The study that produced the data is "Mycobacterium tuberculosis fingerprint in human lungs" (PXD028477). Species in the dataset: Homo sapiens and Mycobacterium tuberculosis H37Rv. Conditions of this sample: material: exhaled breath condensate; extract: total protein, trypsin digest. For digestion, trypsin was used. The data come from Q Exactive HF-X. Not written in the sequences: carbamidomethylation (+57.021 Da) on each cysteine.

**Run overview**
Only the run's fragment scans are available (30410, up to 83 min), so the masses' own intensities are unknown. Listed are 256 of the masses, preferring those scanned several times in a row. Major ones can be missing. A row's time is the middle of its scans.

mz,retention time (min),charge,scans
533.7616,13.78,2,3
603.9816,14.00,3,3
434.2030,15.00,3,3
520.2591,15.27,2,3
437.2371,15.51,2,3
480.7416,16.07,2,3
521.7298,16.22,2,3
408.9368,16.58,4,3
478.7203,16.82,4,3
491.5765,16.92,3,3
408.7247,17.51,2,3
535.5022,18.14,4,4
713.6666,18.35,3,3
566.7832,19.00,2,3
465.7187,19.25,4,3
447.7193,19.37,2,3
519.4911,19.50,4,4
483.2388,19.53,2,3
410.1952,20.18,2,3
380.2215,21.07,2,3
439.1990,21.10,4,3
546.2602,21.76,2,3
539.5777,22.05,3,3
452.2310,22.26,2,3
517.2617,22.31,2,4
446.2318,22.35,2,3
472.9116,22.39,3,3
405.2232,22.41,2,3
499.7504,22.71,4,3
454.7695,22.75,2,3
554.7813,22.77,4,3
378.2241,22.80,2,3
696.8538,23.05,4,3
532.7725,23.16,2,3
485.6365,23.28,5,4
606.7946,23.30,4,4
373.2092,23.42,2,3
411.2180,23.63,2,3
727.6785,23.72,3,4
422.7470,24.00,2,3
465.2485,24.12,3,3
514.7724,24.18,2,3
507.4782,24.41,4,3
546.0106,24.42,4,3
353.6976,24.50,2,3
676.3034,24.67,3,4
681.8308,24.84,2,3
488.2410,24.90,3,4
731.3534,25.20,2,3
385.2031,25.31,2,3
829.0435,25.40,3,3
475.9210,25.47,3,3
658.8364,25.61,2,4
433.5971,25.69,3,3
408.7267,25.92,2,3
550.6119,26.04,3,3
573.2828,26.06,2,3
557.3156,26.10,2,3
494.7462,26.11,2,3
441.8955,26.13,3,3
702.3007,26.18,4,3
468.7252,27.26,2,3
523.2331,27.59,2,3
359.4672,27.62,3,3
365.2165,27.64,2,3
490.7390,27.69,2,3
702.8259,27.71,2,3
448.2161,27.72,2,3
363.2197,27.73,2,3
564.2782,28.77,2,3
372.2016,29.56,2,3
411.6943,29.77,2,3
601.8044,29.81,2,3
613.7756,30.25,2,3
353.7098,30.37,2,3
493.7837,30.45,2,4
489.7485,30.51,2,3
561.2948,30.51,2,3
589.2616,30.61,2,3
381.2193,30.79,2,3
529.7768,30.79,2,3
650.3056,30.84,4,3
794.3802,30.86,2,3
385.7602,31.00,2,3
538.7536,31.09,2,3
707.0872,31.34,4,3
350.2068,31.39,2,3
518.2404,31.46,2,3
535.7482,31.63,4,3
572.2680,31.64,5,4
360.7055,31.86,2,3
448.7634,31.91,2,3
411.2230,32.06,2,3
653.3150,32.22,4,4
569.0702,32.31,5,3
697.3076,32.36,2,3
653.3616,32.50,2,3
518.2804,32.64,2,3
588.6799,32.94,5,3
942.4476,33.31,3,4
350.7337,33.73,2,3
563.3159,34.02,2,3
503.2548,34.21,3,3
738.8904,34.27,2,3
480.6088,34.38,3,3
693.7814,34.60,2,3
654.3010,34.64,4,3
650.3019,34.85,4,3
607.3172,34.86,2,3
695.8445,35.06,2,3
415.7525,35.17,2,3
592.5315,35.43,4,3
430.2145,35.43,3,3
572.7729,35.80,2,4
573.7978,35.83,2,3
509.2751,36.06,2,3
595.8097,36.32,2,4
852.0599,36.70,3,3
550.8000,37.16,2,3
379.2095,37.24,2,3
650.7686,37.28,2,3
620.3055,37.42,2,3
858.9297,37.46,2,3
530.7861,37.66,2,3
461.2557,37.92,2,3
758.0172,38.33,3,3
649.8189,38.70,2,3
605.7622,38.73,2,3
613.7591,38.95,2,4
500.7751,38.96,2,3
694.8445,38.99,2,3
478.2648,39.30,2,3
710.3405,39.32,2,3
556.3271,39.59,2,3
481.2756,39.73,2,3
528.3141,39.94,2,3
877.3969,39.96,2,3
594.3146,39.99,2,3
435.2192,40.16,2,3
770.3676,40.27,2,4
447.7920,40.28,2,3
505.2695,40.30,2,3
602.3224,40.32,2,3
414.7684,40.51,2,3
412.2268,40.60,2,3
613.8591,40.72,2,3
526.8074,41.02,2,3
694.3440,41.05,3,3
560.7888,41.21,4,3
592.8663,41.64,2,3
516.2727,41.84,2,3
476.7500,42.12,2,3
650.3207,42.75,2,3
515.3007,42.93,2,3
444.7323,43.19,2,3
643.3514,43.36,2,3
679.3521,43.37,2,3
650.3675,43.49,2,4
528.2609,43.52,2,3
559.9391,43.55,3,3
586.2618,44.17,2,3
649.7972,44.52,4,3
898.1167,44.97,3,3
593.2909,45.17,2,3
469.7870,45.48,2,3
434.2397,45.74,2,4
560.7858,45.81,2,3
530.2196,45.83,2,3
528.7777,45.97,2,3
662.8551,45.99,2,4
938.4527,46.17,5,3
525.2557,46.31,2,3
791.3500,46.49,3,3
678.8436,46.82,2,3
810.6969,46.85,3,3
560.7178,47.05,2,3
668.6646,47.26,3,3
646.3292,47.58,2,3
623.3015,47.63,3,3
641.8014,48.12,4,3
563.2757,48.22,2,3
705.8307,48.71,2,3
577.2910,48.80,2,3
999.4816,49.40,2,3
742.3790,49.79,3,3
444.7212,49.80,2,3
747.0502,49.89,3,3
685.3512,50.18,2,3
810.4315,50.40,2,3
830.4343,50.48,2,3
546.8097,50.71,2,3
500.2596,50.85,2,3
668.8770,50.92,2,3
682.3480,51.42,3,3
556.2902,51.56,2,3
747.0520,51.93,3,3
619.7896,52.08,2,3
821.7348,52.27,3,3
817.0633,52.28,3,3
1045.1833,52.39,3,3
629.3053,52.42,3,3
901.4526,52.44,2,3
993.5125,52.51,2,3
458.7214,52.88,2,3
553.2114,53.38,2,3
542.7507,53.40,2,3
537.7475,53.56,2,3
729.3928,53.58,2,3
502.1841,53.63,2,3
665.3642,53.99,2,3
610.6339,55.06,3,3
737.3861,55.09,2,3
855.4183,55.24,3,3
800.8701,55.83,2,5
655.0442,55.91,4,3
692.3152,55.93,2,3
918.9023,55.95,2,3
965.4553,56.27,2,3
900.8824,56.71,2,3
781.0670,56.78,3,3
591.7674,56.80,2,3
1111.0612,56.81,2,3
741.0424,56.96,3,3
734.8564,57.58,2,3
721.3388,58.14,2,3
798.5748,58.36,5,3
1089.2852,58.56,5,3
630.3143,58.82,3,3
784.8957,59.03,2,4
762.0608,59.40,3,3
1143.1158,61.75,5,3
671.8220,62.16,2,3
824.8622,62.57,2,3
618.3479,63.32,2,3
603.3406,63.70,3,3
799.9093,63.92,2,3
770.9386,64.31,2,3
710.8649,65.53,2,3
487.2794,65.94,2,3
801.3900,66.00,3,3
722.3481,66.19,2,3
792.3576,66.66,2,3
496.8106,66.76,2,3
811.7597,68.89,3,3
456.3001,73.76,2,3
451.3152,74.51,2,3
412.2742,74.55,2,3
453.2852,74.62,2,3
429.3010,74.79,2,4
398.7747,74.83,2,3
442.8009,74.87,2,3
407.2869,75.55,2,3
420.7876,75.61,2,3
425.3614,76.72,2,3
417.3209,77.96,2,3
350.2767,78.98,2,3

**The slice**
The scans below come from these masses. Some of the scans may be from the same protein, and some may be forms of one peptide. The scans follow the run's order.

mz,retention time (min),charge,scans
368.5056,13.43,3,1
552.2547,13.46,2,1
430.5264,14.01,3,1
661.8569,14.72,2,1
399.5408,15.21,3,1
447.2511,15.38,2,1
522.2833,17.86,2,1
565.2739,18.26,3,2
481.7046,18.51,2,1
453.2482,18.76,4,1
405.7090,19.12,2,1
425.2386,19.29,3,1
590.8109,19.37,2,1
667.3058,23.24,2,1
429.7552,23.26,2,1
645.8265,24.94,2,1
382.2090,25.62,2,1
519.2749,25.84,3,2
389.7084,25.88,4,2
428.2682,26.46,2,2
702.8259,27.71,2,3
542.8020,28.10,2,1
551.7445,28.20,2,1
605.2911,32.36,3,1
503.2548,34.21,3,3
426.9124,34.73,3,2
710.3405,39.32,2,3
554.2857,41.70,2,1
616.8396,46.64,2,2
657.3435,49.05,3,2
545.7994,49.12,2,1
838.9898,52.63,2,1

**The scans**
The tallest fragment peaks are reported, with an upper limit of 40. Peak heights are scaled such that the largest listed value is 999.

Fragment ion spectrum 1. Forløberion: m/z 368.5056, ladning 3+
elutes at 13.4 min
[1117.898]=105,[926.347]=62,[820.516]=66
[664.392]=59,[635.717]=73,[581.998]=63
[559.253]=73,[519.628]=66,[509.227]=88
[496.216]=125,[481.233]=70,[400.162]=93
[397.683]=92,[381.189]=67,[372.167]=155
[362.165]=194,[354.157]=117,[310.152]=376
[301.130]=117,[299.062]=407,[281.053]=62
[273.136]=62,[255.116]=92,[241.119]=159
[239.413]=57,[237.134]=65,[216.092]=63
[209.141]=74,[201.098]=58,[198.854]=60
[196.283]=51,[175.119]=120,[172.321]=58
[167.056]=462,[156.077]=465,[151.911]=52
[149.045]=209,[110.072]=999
ID: HYAHVDAPGH - 99%
Fragment assignments:
- 110.072: immonium H
- 156.077: y1
- 209.141: internal-HV-CO
- 237.134: internal-HV
- 255.116: b4++
- 273.136: a2
- 301.130: b2
- 310.152: y3
- 354.157: b3-H2O
- 362.165: b6++
- 372.167: b3
- 381.189: y4
- 397.683: b7++
- 481.233: a4
- 496.216: y5
- 509.227: b4

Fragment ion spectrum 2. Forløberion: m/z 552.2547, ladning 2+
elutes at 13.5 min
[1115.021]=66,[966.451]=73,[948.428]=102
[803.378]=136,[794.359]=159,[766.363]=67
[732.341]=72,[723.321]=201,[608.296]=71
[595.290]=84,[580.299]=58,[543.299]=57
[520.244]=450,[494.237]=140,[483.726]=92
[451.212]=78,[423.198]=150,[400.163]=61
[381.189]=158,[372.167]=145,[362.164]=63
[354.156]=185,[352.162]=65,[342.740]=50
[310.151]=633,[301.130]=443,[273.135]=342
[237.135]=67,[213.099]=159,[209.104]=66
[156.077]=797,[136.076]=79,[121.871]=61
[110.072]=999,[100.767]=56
The same neutral mass as scan 1, in a different charge state and at about the same time. The peaks in common include that scan's b2, b3, b6++, y1, y3 and y4.
ID: HYAHVDAPGH - 99%
Fragment assignments:
- 110.072: immonium H
- 136.076: immonium Y
- 156.077: y1
- 209.104: internal-AH
- 213.099: y2
- 237.135: internal-HV
- 273.135: a2
- 301.130: b2
- 310.151: y3
- 352.162: internal-HVD
- 354.156: b3-H2O
- 362.164: b6++
- 372.167: b3
- 381.189: y4
- 423.198: internal-AHVD
- 483.726: y9++
- 580.299: a5
- 595.290: y6
- 608.296: b5
- 723.321: b6
- 732.341: y7
- 766.363: a7
- 794.359: b7
- 803.378: y8
- 948.428: b9
- 966.451: y9

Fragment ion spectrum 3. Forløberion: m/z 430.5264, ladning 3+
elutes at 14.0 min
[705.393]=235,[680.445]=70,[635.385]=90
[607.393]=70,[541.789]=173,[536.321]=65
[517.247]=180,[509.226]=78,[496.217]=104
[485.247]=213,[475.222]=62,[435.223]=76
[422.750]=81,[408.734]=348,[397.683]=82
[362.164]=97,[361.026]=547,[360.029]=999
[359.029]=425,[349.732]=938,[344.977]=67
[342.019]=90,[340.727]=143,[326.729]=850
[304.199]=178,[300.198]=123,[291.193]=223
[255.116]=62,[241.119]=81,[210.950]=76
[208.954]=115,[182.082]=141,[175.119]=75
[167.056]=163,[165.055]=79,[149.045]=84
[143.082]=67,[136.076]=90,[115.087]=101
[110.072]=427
ID: HYAHVDAPGHAD - 30%
Fragment assignments:
- 110.072: immonium H
- 136.076: immonium Y
- 255.116: b4++
- 362.164: b6++
- 397.683: b7++
- 496.217: y5
- 509.226: b4

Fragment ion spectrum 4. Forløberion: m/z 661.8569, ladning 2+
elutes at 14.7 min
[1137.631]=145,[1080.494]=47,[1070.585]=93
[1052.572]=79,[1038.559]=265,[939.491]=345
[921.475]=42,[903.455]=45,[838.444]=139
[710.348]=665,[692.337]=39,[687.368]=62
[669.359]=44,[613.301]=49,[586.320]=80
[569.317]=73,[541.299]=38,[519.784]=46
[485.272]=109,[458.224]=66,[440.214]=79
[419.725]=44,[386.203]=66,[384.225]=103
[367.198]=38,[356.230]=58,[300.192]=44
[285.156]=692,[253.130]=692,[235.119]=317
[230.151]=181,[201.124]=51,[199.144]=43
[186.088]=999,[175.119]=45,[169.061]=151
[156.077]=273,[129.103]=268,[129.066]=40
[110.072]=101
ID: GQVVTKPGTTTPH - 99%
Fragment assignments:
- 110.072: immonium H
- 156.077: y1
- 169.061: b2-NH3
- 186.088: b2
- 199.144: internal-VV
- 201.124: internal-VT
- 230.151: internal-TK
- 235.119: y2-H2O
- 253.130: y2
- 285.156: b3
- 300.192: internal-VVT
- 356.230: a4
- 367.198: b4-NH3
- 384.225: b4
- 419.725: y8++
- 458.224: internal-PGTTT
- 485.272: b5
- 519.784: y10++
- 569.317: y11++
- 613.301: y6
- 692.337: y7-H2O
- 710.348: y7
- 838.444: y8
- 921.475: y9-H2O
- 939.491: y9
- 1038.559: y10
- 1052.572: b11-H2O
- 1070.585: b11
- 1137.631: y11

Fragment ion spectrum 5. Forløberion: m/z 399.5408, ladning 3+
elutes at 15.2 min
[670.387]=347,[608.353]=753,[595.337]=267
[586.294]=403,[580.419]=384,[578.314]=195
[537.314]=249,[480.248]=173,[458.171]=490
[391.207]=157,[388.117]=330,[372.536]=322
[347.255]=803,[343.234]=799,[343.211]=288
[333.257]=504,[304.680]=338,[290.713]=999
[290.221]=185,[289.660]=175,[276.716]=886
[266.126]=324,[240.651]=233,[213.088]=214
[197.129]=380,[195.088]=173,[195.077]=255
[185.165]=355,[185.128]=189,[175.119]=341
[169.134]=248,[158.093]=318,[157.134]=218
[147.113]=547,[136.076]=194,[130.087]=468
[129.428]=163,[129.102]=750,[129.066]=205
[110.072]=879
ID: QEM[+15.9949]ALAGHPVK - 99%
Fragment assignments:
- 110.072: immonium H
- 129.102: y1-H2O
- 130.087: y1-NH3
- 147.113: y1
- 240.651: y4++
- 266.126: internal-AGH
- 304.680: y6++
- 343.234: y3
- 388.117: b3-NH3
- 391.207: internal-GHPV
- 458.171: b4-H2O
- 537.314: y5
- 608.353: y6

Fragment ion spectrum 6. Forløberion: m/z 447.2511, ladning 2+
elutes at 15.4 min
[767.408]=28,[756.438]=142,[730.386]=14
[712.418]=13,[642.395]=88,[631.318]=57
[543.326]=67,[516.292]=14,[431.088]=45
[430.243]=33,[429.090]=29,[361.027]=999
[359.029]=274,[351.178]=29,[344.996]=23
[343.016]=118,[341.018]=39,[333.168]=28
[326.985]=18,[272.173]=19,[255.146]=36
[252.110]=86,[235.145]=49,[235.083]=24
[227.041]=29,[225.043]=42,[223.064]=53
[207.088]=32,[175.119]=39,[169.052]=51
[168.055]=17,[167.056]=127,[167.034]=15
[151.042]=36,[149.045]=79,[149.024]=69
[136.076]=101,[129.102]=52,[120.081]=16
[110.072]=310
ID: HNVIGTPR - 99%
Fragment assignments:
- 110.072: immonium H
- 175.119: y1
- 235.083: b2-NH3
- 252.110: b2
- 255.146: y2-NH3
- 272.173: y2
- 333.168: b3-H2O
- 351.178: b3
- 430.243: y4
- 543.326: y5
- 642.395: y6
- 756.438: y7

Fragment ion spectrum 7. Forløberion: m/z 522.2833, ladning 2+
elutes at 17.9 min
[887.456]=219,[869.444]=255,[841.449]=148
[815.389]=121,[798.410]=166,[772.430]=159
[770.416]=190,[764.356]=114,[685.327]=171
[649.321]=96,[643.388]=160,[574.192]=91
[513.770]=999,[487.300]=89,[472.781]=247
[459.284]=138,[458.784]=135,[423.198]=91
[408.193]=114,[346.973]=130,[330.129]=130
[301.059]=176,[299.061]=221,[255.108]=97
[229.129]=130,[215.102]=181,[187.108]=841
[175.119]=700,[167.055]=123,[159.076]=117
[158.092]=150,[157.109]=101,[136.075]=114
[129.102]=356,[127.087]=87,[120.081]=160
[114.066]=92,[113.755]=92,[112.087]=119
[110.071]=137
ID: RDEGVAGLAR - 99%
Fragment assignments:
- 112.087: immonium R-NH3
- 157.109: y1-H2O
- 158.092: y1-NH3
- 175.119: y1
- 229.129: y2-NH3
- 255.108: b2-NH3
- 487.300: y5
- 513.770: prec-NH3++
- 643.388: y7
- 685.327: b7
- 770.416: a8
- 772.430: y8
- 798.410: b8
- 841.449: a9
- 869.444: b9
- 887.456: y9

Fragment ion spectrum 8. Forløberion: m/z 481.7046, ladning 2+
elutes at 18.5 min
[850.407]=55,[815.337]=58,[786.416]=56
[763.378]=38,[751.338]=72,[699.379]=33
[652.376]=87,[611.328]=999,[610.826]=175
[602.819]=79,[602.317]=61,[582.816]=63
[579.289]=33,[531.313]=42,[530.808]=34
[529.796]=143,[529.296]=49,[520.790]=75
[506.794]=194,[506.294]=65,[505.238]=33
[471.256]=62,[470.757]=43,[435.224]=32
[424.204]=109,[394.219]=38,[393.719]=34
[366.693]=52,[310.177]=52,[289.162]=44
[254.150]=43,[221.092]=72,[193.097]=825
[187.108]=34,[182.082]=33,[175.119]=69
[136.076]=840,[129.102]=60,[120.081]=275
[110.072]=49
ID: FGDTM[+15.9949]GYR - 90%
Fragment assignments:
- 120.081: immonium F
- 136.076: immonium Y
- 175.119: y1
- 579.289: y5-CH4SO
- 751.338: y7-CH4SO
- 815.337: y7

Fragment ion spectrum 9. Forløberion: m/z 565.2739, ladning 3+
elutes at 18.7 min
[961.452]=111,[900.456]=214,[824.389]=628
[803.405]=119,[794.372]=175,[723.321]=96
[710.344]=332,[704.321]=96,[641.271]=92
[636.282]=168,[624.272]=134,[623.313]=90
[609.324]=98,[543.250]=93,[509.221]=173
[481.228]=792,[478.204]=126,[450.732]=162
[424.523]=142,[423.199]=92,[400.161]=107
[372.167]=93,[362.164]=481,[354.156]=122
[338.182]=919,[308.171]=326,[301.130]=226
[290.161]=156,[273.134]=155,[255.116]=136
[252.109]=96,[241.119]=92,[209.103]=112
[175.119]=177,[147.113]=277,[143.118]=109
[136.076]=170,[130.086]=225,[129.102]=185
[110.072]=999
Against scan 1, the neutral mass is about 590.30 Da heavier. Shared peaks include scan 1's b2, b3, b4, b4++ and b6++. Shifted by that mass: scan 1's y3 to 900.456 (y8 here).
ID: HYAHVDAPGHADYIK - 99%
Fragment assignments:
- 110.072: immonium H
- 129.102: y1-H2O
- 130.086: y1-NH3
- 136.076: immonium Y
- 147.113: y1
- 209.103: internal-AH
- 255.116: b4++
- 273.134: a2
- 301.130: b2
- 308.171: internal-AHV
- 354.156: b3-H2O
- 362.164: b6++
- 372.167: b3
- 423.199: internal-AHVD
- 450.732: y8++
- 478.204: internal-PGHAD
- 481.228: a4
- 509.221: b4
- 543.250: b10++
- 609.324: y5
- 636.282: b12++
- 641.271: internal-PGHADY
- 723.321: b6
- 803.405: y7
- 900.456: y8

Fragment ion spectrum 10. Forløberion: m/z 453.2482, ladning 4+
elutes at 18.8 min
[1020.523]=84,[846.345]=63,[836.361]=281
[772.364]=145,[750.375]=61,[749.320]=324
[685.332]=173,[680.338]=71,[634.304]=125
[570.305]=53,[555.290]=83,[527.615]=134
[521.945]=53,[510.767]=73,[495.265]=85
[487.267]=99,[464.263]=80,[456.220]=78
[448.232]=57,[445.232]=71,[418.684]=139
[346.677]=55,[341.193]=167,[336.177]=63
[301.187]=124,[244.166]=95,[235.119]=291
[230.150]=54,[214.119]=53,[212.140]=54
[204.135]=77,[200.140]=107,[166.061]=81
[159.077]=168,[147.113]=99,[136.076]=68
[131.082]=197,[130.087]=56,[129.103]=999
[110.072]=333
ID: TKPHVNIGTIGHVDHGK - 99%
Fragment assignments:
- 110.072: immonium H
- 129.103: y1-H2O
- 130.087: y1-NH3
- 147.113: y1
- 204.135: y2
- 212.140: b2-H2O
- 230.150: b2
- 341.193: y3
- 346.677: y6++
- 448.232: internal-PHVN
- 456.220: y4
- 464.263: b4
- 495.265: y14+++
- 510.767: y10++
- 527.615: y15+++
- 555.290: y5
- 1020.523: y10
Probable second peptide in the scan: ASDM[+15.9949]WGPK (2+, m/z 454.20): b2 159.077, y2 244.166, y3 301.187, y4 487.267, y5 634.304, y7 836.361

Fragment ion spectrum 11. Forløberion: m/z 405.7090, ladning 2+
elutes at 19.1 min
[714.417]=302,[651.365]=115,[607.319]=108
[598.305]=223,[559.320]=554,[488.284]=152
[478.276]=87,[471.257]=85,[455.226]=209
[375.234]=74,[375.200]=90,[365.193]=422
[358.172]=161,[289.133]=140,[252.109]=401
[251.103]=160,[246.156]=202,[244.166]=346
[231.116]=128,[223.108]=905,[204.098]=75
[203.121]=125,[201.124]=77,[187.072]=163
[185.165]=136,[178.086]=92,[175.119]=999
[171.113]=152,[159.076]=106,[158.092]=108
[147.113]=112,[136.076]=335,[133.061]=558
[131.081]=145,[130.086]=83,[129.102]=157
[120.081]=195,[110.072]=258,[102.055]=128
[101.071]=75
ID: NHLLEAN - 95%
Fragment assignments:
- 102.055: immonium E
- 110.072: immonium H
- 133.061: y1
- 187.072: y2-NH3
- 204.098: y2
- 252.109: b2
- 365.193: b3
- 478.276: b4
- 607.319: b5

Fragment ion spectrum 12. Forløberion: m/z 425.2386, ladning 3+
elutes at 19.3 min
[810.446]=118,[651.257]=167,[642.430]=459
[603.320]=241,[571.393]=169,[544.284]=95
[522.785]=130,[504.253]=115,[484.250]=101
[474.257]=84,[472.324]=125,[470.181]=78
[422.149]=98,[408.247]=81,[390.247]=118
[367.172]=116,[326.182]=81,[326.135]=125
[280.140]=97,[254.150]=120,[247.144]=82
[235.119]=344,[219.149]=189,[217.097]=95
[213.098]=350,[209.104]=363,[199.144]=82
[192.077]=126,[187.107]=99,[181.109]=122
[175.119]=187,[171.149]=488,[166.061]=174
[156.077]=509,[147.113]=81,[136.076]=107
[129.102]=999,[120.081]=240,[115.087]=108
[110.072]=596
ID: TKPHVNIGTIGH - 99%
Fragment assignments:
- 110.072: immonium H
- 156.077: y1
- 213.098: y2
- 326.182: y3
- 474.257: y9++
- 484.250: y5
- 522.785: y10++
- 810.446: y8

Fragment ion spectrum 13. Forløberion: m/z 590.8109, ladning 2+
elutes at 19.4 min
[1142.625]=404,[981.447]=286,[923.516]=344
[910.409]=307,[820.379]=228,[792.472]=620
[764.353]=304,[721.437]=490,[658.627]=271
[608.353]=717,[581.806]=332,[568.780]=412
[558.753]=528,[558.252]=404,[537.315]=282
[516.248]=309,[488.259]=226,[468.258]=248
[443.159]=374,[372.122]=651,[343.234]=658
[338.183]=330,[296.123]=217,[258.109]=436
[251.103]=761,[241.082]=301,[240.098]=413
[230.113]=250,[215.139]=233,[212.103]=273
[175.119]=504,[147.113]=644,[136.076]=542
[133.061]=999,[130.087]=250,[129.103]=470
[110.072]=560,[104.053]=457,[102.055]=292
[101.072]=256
Against scan 5, this peptide measures about 15.99 Da lighter. The peaks in common include scan 5's y1, y3, y5 and y6.
ID: QEMALAGHPVK - 99%
Fragment assignments:
- 101.072: a1
- 102.055: immonium E
- 104.053: immonium M
- 110.072: immonium H
- 129.103: y1-H2O
- 130.087: y1-NH3
- 147.113: y1
- 230.113: a2
- 240.098: b2-H2O
- 241.082: b2-NH3
- 258.109: b2
- 343.234: y3
- 372.122: b3-NH3
- 443.159: b4-NH3
- 537.315: y5
- 581.806: prec-H2O++
- 608.353: y6
- 721.437: y7
- 792.472: y8
- 820.379: b8-H2O
- 923.516: y9

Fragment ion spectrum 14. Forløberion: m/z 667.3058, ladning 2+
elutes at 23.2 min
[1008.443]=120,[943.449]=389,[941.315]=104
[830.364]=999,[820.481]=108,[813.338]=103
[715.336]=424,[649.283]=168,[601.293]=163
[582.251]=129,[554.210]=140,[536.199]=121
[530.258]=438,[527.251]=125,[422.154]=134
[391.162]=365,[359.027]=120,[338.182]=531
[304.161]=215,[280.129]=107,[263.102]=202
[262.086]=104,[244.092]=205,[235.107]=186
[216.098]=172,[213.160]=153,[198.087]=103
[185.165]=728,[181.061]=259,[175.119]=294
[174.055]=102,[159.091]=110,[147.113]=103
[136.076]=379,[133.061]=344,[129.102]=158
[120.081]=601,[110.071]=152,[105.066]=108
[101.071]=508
ID: FDQIDNAPEER - 99%
Fragment assignments:
- 101.071: immonium Q
- 120.081: immonium F
- 175.119: y1
- 216.098: internal-DQ-CO
- 235.107: a2
- 244.092: internal-DQ
- 263.102: b2
- 304.161: y2
- 391.162: b3
- 527.251: y9-H2O++
- 530.258: y4
- 601.293: y5
- 715.336: y6
- 813.338: y7-NH3
- 830.364: y7
- 943.449: y8

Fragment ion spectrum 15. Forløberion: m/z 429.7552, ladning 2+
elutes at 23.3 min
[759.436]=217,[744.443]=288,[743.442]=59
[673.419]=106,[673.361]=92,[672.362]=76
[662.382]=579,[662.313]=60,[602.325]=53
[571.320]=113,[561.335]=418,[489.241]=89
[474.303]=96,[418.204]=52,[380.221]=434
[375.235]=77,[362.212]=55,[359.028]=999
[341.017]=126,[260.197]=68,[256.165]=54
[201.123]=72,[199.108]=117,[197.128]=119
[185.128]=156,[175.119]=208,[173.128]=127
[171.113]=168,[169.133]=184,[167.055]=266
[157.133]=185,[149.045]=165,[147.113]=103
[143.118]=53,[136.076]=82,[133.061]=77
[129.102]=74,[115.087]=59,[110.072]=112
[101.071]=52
ID: VPTSVLSR - 99%
Fragment assignments:
- 169.133: a2
- 175.119: y1
- 197.128: b2
- 375.235: y3
- 380.221: y7++
- 474.303: y4
- 561.335: y5
- 662.382: y6
- 759.436: y7

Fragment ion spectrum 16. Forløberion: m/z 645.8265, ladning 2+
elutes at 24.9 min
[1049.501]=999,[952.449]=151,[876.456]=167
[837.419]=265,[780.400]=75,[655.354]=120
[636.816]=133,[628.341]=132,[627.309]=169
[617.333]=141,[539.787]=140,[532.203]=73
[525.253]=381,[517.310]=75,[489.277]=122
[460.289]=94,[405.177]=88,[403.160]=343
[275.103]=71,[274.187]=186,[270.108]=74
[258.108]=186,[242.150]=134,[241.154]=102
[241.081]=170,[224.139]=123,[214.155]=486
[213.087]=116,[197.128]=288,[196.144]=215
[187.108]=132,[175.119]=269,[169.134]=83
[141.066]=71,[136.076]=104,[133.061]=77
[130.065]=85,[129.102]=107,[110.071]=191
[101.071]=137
ID: QLPDGYQTVNR - 99%
Fragment assignments:
- 101.071: a1
- 136.076: immonium Y
- 175.119: y1
- 213.087: internal-PD
- 214.155: a2
- 224.139: b2-H2O
- 242.150: b2
- 270.108: internal-PDG
- 489.277: y4
- 525.253: y9++
- 617.333: y5
- 636.816: prec-H2O++
- 780.400: y6
- 837.419: y7
- 952.449: y8
- 1049.501: y9

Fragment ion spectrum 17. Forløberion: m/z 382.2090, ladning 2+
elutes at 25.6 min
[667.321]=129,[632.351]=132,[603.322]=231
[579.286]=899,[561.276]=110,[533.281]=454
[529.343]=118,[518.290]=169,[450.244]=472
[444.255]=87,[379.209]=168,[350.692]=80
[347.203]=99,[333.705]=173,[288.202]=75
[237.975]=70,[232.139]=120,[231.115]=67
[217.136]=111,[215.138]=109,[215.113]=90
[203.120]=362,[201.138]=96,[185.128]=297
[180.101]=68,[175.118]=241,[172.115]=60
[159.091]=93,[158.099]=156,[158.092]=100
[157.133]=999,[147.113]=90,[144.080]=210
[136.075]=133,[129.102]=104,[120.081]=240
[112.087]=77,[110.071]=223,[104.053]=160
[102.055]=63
ID: ALEAFGR - 98%
Fragment assignments:
- 102.055: immonium E
- 112.087: immonium R-NH3
- 120.081: immonium F
- 157.133: a2
- 158.092: y1-NH3
- 175.118: y1
- 185.128: b2
- 215.113: y2-NH3
- 232.139: y2
- 379.209: y3
- 450.244: y4
- 561.276: y5-H2O
- 579.286: y5

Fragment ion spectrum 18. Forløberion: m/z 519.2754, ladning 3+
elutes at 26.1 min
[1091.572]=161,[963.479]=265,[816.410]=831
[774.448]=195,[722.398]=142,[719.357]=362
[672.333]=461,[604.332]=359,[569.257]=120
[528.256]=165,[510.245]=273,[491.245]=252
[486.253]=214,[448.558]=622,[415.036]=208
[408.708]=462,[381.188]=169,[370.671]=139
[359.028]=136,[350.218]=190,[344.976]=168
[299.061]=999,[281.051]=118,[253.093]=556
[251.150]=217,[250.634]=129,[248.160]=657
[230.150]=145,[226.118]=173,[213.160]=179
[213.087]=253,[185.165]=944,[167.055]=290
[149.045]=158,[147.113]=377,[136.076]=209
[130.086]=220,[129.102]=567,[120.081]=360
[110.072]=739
ID: VLHDKFPDLNETK - 99%
Fragment assignments:
- 110.072: immonium H
- 120.081: immonium F
- 129.102: y1-H2O
- 130.086: y1-NH3
- 147.113: y1
- 185.165: a2
- 213.087: internal-PD
- 213.160: b2
- 230.150: y2-H2O
- 248.160: y2
- 251.150: internal-LH
- 253.093: internal-HD
- 350.218: b3
- 381.188: internal-HDK
- 408.708: y7++
- 448.558: y11+++
- 486.253: y12+++
- 491.245: y4
- 528.256: internal-HDKF
- 569.257: internal-PDLNE
- 604.332: y5
- 672.333: y11++
- 719.357: y6
- 722.398: b6-H2O
- 816.410: y7
- 963.479: y8
- 1091.572: y9

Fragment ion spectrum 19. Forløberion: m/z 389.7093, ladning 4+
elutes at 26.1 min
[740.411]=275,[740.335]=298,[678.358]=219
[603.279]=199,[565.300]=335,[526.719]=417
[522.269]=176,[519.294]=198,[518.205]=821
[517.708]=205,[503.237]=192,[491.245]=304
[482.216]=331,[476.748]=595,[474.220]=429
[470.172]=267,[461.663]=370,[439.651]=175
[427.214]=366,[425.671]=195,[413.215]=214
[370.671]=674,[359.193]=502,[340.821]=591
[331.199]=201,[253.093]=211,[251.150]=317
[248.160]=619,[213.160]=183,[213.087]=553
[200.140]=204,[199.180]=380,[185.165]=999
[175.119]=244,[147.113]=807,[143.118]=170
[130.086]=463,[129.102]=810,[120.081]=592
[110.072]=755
Same neutral mass as scan 18, at another charge and at about the same time. Recurring here: scan 18's b2, y1, y2 and y4.
ID: VLHDKFPDLNETK - 99%
Fragment assignments:
- 110.072: immonium H
- 120.081: immonium F
- 129.102: y1-H2O
- 130.086: y1-NH3
- 147.113: y1
- 185.165: a2
- 213.087: internal-PD
- 213.160: b2
- 248.160: y2
- 251.150: internal-LH
- 253.093: internal-HD
- 359.193: y3-H2O
- 474.220: y4-NH3
- 476.748: b8++
- 491.245: y4
- 740.411: b6

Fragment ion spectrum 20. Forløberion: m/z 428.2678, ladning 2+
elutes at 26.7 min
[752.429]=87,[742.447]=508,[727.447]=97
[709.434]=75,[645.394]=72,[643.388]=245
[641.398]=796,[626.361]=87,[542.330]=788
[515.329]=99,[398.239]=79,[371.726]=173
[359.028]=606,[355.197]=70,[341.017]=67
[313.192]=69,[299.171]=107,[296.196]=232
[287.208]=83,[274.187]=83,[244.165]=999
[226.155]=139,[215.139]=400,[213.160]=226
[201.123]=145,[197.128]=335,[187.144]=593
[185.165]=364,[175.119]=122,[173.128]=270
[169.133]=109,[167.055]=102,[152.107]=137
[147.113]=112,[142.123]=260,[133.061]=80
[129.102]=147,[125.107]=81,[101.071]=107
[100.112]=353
ID: QGLTVLPK - 25%
Fragment assignments:
- 101.071: a1
- 129.102: y1-H2O
- 147.113: y1
- 226.155: y2-H2O
- 244.165: y2
- 299.171: b3
- 709.434: b7

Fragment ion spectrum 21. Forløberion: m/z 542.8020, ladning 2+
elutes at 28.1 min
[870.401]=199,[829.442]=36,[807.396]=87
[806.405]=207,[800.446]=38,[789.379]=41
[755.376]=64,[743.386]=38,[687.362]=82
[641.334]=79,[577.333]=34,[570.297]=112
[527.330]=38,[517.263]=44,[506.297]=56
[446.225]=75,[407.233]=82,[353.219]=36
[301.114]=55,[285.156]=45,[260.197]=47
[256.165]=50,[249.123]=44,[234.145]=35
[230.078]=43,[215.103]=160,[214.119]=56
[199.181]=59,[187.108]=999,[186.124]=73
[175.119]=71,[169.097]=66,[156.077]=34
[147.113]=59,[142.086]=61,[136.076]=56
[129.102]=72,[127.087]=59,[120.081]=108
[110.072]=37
ID: AALAQLAPDSK - 90%; VNAICPGVVR - 10%
Another sequence also explains some of the peaks.
Fragment assignments, taking the likeliest candidate:
- 129.102: y1-H2O
- 147.113: y1
- 234.145: y2
- 256.165: b3
- 446.225: y4
- 517.263: y5
- 829.442: y8
Probable second peptide in the scan: DVDNAYM[+15.9949]IK (2+, m/z 542.75): b2 215.103, y2 260.197, y3 407.233, y4 570.297, y5 641.334, y6 755.376, y7 870.401

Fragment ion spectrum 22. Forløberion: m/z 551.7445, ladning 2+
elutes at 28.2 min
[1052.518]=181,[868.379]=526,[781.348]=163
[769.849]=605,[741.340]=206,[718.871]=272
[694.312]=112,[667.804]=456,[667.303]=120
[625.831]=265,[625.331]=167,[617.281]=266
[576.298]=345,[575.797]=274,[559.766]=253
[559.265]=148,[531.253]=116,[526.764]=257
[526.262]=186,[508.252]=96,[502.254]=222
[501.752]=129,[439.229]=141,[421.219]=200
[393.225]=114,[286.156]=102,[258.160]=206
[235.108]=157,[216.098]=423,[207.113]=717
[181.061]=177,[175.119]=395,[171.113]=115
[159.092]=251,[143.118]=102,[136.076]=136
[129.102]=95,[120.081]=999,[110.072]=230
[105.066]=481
ID: SFSSADDFAR - 99%
Fragment assignments:
- 120.081: immonium F
- 175.119: y1
- 207.113: a2
- 235.108: b2
- 393.225: y3
- 508.252: y4
- 694.312: y6
- 781.348: y7
- 868.379: y8

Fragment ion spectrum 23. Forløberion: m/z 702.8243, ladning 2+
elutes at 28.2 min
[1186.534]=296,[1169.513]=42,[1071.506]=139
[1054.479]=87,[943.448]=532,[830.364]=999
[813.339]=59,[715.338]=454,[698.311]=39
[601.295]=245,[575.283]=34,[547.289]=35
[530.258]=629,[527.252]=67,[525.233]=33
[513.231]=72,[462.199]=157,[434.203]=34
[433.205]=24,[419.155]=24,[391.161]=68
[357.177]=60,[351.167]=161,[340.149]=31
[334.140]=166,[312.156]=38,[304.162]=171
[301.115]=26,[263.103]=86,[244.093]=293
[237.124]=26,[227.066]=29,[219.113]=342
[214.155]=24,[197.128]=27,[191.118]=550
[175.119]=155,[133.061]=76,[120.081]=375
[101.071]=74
Relative to scan 14, this peptide measures about 71.04 Da heavier. Recurring here: scan 14's y1, y2, y4, y5, y6, y7 and y8. Shifted by that mass: scan 14's b2 to 334.140 (b3 here), b3 to 462.199 (b4 here).
ID: AFDQIDNAPEER - 99%
Fragment assignments:
- 101.071: immonium Q
- 120.081: immonium F
- 175.119: y1
- 191.118: a2
- 219.113: b2
- 244.093: internal-DQ
- 263.103: internal-FD
- 301.115: internal-DNA
- 304.162: y2
- 334.140: b3
- 357.177: internal-DQI
- 391.161: internal-FDQ
- 433.205: y3
- 434.203: a4
- 462.199: b4
- 513.231: y4-NH3
- 527.252: y9-H2O++
- 530.258: y4
- 547.289: a5
- 575.283: b5
- 601.295: y5
- 698.311: y6-NH3
- 715.338: y6
- 813.339: y7-NH3
- 830.364: y7
- 943.448: y8
- 1054.479: y9-NH3
- 1071.506: y9
- 1169.513: y10-NH3
- 1186.534: y10

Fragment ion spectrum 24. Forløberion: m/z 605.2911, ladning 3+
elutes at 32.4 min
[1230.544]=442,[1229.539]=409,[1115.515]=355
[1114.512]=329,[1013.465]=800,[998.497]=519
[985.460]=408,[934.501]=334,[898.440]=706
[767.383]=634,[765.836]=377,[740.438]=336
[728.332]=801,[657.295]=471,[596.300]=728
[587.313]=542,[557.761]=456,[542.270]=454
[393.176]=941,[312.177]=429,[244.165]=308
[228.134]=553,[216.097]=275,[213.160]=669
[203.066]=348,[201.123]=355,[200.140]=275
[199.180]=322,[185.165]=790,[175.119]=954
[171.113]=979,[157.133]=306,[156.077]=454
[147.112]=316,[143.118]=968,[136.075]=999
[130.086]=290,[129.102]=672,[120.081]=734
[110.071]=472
ID: VAISDVDTDGLADTEHR - 99%
Fragment assignments:
- 110.071: immonium H
- 143.118: a2
- 171.113: b2
- 175.119: y1
- 201.123: internal-IS
- 203.066: internal-SD
- 312.177: y2
- 542.270: y4
- 557.761: y10++
- 657.295: y5
- 728.332: y6
- 765.836: y14++
- 898.440: y8
- 1013.465: y9
- 1114.512: y10
- 1115.515: y10 13C
- 1229.539: y11
- 1230.544: y11 13C

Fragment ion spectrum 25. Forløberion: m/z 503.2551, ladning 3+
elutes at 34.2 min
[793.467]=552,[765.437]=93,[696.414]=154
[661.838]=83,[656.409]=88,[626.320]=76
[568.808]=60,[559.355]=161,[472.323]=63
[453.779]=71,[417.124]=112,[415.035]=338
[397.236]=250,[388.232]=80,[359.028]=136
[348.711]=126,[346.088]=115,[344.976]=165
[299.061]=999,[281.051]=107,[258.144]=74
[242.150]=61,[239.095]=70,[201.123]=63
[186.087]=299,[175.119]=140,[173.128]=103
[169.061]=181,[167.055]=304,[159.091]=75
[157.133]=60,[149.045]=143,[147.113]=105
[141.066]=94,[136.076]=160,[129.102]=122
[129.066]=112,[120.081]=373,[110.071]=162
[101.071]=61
ID: GQADDDLPHSLIAR - 99%
Fragment assignments:
- 101.071: immonium Q
- 110.071: immonium H
- 169.061: b2-NH3
- 175.119: y1
- 186.087: b2
- 346.088: internal-DDD
- 348.711: y6++
- 388.232: y7-H2O++
- 397.236: y7++
- 417.124: internal-ADDD
- 453.779: y8++
- 472.323: y4
- 559.355: y5
- 568.808: y10++
- 626.320: y11++
- 661.838: y12++
- 696.414: y6
- 793.467: y7

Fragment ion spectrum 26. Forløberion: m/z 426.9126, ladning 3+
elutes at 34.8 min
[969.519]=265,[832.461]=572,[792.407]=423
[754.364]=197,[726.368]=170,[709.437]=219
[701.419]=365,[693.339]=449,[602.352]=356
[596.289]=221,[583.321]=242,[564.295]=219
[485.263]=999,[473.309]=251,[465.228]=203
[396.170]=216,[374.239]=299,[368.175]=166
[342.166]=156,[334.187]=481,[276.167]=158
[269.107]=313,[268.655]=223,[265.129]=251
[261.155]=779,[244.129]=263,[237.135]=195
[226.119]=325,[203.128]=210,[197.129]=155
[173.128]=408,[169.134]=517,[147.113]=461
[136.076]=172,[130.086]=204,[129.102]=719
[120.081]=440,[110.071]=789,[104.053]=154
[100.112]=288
ID: IPVHMVEVINK - 99%
Fragment assignments:
- 104.053: immonium M
- 110.071: immonium H
- 129.102: y1-H2O
- 130.086: y1-NH3
- 147.113: y1
- 169.134: internal-PV-CO
- 197.129: internal-PV
- 237.135: internal-VH
- 244.129: y2-NH3
- 261.155: y2
- 269.107: internal-HM
- 334.187: internal-PVH
- 368.175: internal-VHM
- 374.239: y3
- 465.228: internal-PVHM
- 473.309: y4
- 485.263: y8++
- 564.295: internal-PVHMV
- 583.321: y10++
- 602.352: y5
- 693.339: internal-PVHMVE
- 701.419: y6
- 832.461: y7
- 969.519: y8

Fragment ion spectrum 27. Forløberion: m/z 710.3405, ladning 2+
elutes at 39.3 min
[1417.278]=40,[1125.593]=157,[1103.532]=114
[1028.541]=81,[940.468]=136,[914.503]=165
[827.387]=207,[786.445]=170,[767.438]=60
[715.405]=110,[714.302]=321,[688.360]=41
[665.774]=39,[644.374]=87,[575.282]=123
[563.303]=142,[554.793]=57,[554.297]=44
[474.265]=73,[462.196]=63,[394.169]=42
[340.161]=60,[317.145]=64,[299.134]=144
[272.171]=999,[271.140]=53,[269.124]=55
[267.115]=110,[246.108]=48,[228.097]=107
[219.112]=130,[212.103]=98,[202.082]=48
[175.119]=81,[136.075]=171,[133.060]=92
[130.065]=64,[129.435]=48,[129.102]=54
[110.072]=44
ID: SGTAYLLPDDDPR - 99%
Fragment assignments:
- 136.075: immonium Y
- 175.119: y1
- 228.097: b3-H2O
- 246.108: b3
- 272.171: y2
- 299.134: b4-H2O
- 317.145: b4
- 462.196: b5-H2O
- 575.282: b6-H2O
- 688.360: b7-H2O
- 714.302: y6
- 827.387: y7
- 940.468: y8
- 1103.532: y9

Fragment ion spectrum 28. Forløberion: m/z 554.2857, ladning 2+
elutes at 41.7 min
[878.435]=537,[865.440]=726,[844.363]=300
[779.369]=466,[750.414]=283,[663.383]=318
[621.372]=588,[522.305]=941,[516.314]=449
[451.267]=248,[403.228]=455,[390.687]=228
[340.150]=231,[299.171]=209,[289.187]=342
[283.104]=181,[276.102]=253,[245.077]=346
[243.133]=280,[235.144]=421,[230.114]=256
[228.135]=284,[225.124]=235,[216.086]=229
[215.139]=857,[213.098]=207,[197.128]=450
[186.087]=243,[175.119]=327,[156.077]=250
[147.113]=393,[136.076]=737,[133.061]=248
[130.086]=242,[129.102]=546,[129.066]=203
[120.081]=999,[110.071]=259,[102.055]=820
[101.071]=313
ID: ELDEVAYLR - 99%
Fragment assignments:
- 102.055: a1
- 136.076: immonium Y
- 175.119: y1
- 215.139: a2
- 225.124: b2-H2O
- 243.133: b2
- 340.150: b3-H2O
- 451.267: y3
- 522.305: y4
- 621.372: y5
- 750.414: y6
- 865.440: y7

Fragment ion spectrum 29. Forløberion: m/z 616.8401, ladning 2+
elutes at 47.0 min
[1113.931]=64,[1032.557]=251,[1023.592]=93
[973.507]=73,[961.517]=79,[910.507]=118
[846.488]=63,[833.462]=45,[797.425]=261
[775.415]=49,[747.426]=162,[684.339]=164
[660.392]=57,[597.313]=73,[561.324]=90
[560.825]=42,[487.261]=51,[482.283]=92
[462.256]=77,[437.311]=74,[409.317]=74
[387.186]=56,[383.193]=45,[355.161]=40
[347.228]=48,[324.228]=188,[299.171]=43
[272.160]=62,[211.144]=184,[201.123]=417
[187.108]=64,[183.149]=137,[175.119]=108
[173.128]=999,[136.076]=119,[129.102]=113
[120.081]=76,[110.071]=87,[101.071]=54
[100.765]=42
ID: SIADVSVVDLSK - 99%
Fragment assignments:
- 129.102: y1-H2O
- 173.128: a2
- 187.108: internal-VS
- 201.123: b2
- 272.160: b3
- 347.228: y3
- 387.186: b4
- 462.256: y4
- 561.324: y5
- 660.392: y6
- 747.426: y7
- 846.488: y8
- 961.517: y9
- 1032.557: y10
Probable second peptide in the scan: LPLILSDGHLR (2+, m/z 617.37): y1 175.119, b2 211.144, b3 324.228, b4 437.311, y4 482.283, y5 597.313, y6 684.339, y7 797.425, y8 910.507, y9 1023.592

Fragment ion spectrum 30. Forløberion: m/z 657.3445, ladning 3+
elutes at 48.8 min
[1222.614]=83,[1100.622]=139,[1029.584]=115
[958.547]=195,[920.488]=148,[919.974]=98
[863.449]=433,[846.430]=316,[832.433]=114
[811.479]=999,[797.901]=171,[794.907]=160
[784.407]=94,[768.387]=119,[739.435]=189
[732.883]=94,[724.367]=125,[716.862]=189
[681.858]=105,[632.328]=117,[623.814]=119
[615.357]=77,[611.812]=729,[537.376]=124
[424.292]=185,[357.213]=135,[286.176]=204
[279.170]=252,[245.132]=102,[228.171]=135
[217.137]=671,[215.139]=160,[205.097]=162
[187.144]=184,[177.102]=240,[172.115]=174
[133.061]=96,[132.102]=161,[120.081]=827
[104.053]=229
ID: unassigned
A peptide near this m/z would explain some peaks: TLAAFPVAAAQVR (2+, m/z 657.88): b2 215.139, b3 286.176, b4 357.213, y6 615.357, y8 811.479, y9 958.547, y10 1029.584, y11 1100.622

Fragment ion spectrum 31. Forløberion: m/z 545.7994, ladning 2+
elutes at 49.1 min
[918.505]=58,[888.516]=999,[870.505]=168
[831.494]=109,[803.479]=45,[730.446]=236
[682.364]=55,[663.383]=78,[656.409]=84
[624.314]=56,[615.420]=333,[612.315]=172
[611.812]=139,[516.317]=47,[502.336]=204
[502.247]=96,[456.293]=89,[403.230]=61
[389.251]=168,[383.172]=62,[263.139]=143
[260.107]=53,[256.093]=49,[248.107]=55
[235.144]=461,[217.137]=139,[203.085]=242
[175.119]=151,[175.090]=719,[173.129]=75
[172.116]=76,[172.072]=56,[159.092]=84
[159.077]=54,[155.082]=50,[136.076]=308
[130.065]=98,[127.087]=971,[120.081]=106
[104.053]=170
ID: AMGTDLLTIR - 99%
Fragment assignments:
- 104.053: immonium M
- 159.077: internal-GT
- 175.090: a2
- 175.119: y1
- 203.085: b2
- 260.107: b3
- 389.251: y3
- 502.336: y4
- 615.420: y5
- 730.446: y6
- 831.494: y7
- 870.505: y8-H2O
- 888.516: y8

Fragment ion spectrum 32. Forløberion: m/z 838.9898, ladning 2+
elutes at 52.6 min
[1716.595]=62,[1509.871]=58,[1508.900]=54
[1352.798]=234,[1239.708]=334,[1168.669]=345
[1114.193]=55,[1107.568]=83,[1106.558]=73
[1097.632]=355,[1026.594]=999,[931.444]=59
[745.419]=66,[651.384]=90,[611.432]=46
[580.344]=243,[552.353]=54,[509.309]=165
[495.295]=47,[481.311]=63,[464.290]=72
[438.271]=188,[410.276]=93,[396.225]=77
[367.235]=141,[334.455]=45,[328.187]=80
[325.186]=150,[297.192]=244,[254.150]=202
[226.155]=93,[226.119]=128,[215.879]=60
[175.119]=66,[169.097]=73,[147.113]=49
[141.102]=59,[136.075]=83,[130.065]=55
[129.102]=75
ID: APGVLAAAPLATAPSTIR - 99%
Fragment assignments:
- 141.102: a2
- 169.097: b2
- 175.119: y1
- 226.119: b3
- 254.150: internal-PGV
- 297.192: a4
- 325.186: b4
- 367.235: internal-PGVL
- 410.276: a5
- 438.271: b5
- 481.311: a6
- 509.309: b6
- 552.353: a7
- 580.344: b7
- 651.384: b8
- 745.419: y7
- 1026.594: y10
- 1097.632: y11
- 1168.669: y12
- 1239.708: y13
- 1352.798: y14

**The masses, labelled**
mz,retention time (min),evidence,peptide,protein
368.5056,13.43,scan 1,HYAHVDAPGH,tuf
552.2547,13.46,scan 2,HYAHVDAPGH,tuf
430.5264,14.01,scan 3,HYAHVDAPGHAD (only a guess),"tuf, if the peptide is right"
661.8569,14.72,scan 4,GQVVTKPGTTTPH,tuf
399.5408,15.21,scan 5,QEM[+15.9949]ALAGHPVK,Putative oxidoreductase SadH (O50460)
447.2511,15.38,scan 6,HNVIGTPR,eccE1
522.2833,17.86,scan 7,RDEGVAGLAR,eccE1
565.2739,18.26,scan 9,HYAHVDAPGHADYIK,tuf
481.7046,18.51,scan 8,FGDTM[+15.9949]GYR,Rv0048c (or a close relative)
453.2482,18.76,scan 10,TKPHVNIGTIGHVDHGK,tuf
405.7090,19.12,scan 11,NHLLEAN,sigA
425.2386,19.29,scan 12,TKPHVNIGTIGH,tuf
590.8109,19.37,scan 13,QEMALAGHPVK,Putative oxidoreductase SadH (O50460)
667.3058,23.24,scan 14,FDQIDNAPEER,tuf
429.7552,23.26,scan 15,VPTSVLSR,mog
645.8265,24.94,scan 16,QLPDGYQTVNR,Rv2563
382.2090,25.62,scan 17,ALEAFGR,Acetyltransferase (O53594)
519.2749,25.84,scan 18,VLHDKFPDLNETK,tuf
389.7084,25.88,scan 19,VLHDKFPDLNETK,tuf
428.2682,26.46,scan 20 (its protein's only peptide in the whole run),QGLTVLPK (only a guess),"NUP153, if the peptide is right (rests on one peptide)"
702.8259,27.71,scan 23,AFDQIDNAPEER,tuf
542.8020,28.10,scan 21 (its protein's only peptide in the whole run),AALAQLAPDSK,Possible exported protein (I6X7F2) (rests on one peptide)
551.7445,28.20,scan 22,SFSSADDFAR,nrdR
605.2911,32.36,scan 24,VAISDVDTDGLADTEHR,Putative oxidoreductase SadH (O50460)
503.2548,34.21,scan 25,GQADDDLPHSLIAR,Acetyltransferase (O53594)
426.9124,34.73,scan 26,IPVHMVEVINK,sigA
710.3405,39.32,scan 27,SGTAYLLPDDDPR,Conserved protein (P95144)
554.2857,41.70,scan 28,ELDEVAYLR,nrdR
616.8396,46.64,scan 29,SIADVSVVDLSK,Rv0048c (or a close relative)
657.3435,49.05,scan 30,unknown,-
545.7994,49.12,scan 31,AMGTDLLTIR,Conserved protein (P95144)
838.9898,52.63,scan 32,APGVLAAAPLATAPSTIR,Rv2563

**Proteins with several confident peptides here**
- Scans 1, 2, 4, 9, 10, 12, 14, 18, 19 and 23: 8 peptides of Elongation factor Tu (tuf, P9WNN1). These scans cover residues 9-25, 35-59, 78-92 and 292-304 of its 396 residues. Scan 3 may belong here too.
- Scans 5, 13 and 24: 2 peptides of Putative oxidoreductase SadH (Rv1245c, O50460). These scans cover residues 33-49 and 171-181 of its 276 residues.
- Scans 6 and 7: 2 peptides of ESX-1 secretion system protein EccE1 (eccE1, P9WJE9). These scans cover residues 201-210 and 432-439 of its 462 residues.
- Scans 8 and 29: 2 peptides of Uncharacterized protein Rv0048c (Rv0048c, P9WM87). These scans cover residues 159-166 and 205-216 of its 289 residues. Each could also come from a close relative.
- Scans 11 and 26: 2 peptides of RNA polymerase sigma factor SigA (sigA, P9WGI1). These scans cover residues 293-299 and 368-378 of its 528 residues.
- Scans 16 and 32: 2 peptides of Uncharacterized ABC transporter permease Rv2563 (Rv2563, P9WG15). These scans cover residues 83-100 and 203-213 of its 349 residues.
- Scans 17 and 25: 2 peptides of Acetyltransferase (Rv3916c, O53594). These scans cover residues 116-129 and 141-147 of its 244 residues.
- Scans 22 and 28: 2 peptides of Transcriptional repressor NrdR (nrdR, P9WIZ1). These scans cover residues 115-123 and 130-139 of its 154 residues.
- Scans 27 and 31: 2 peptides of Conserved protein (Rv1871c, P95144). These scans cover residues 88-100 and 116-125 of its 129 residues.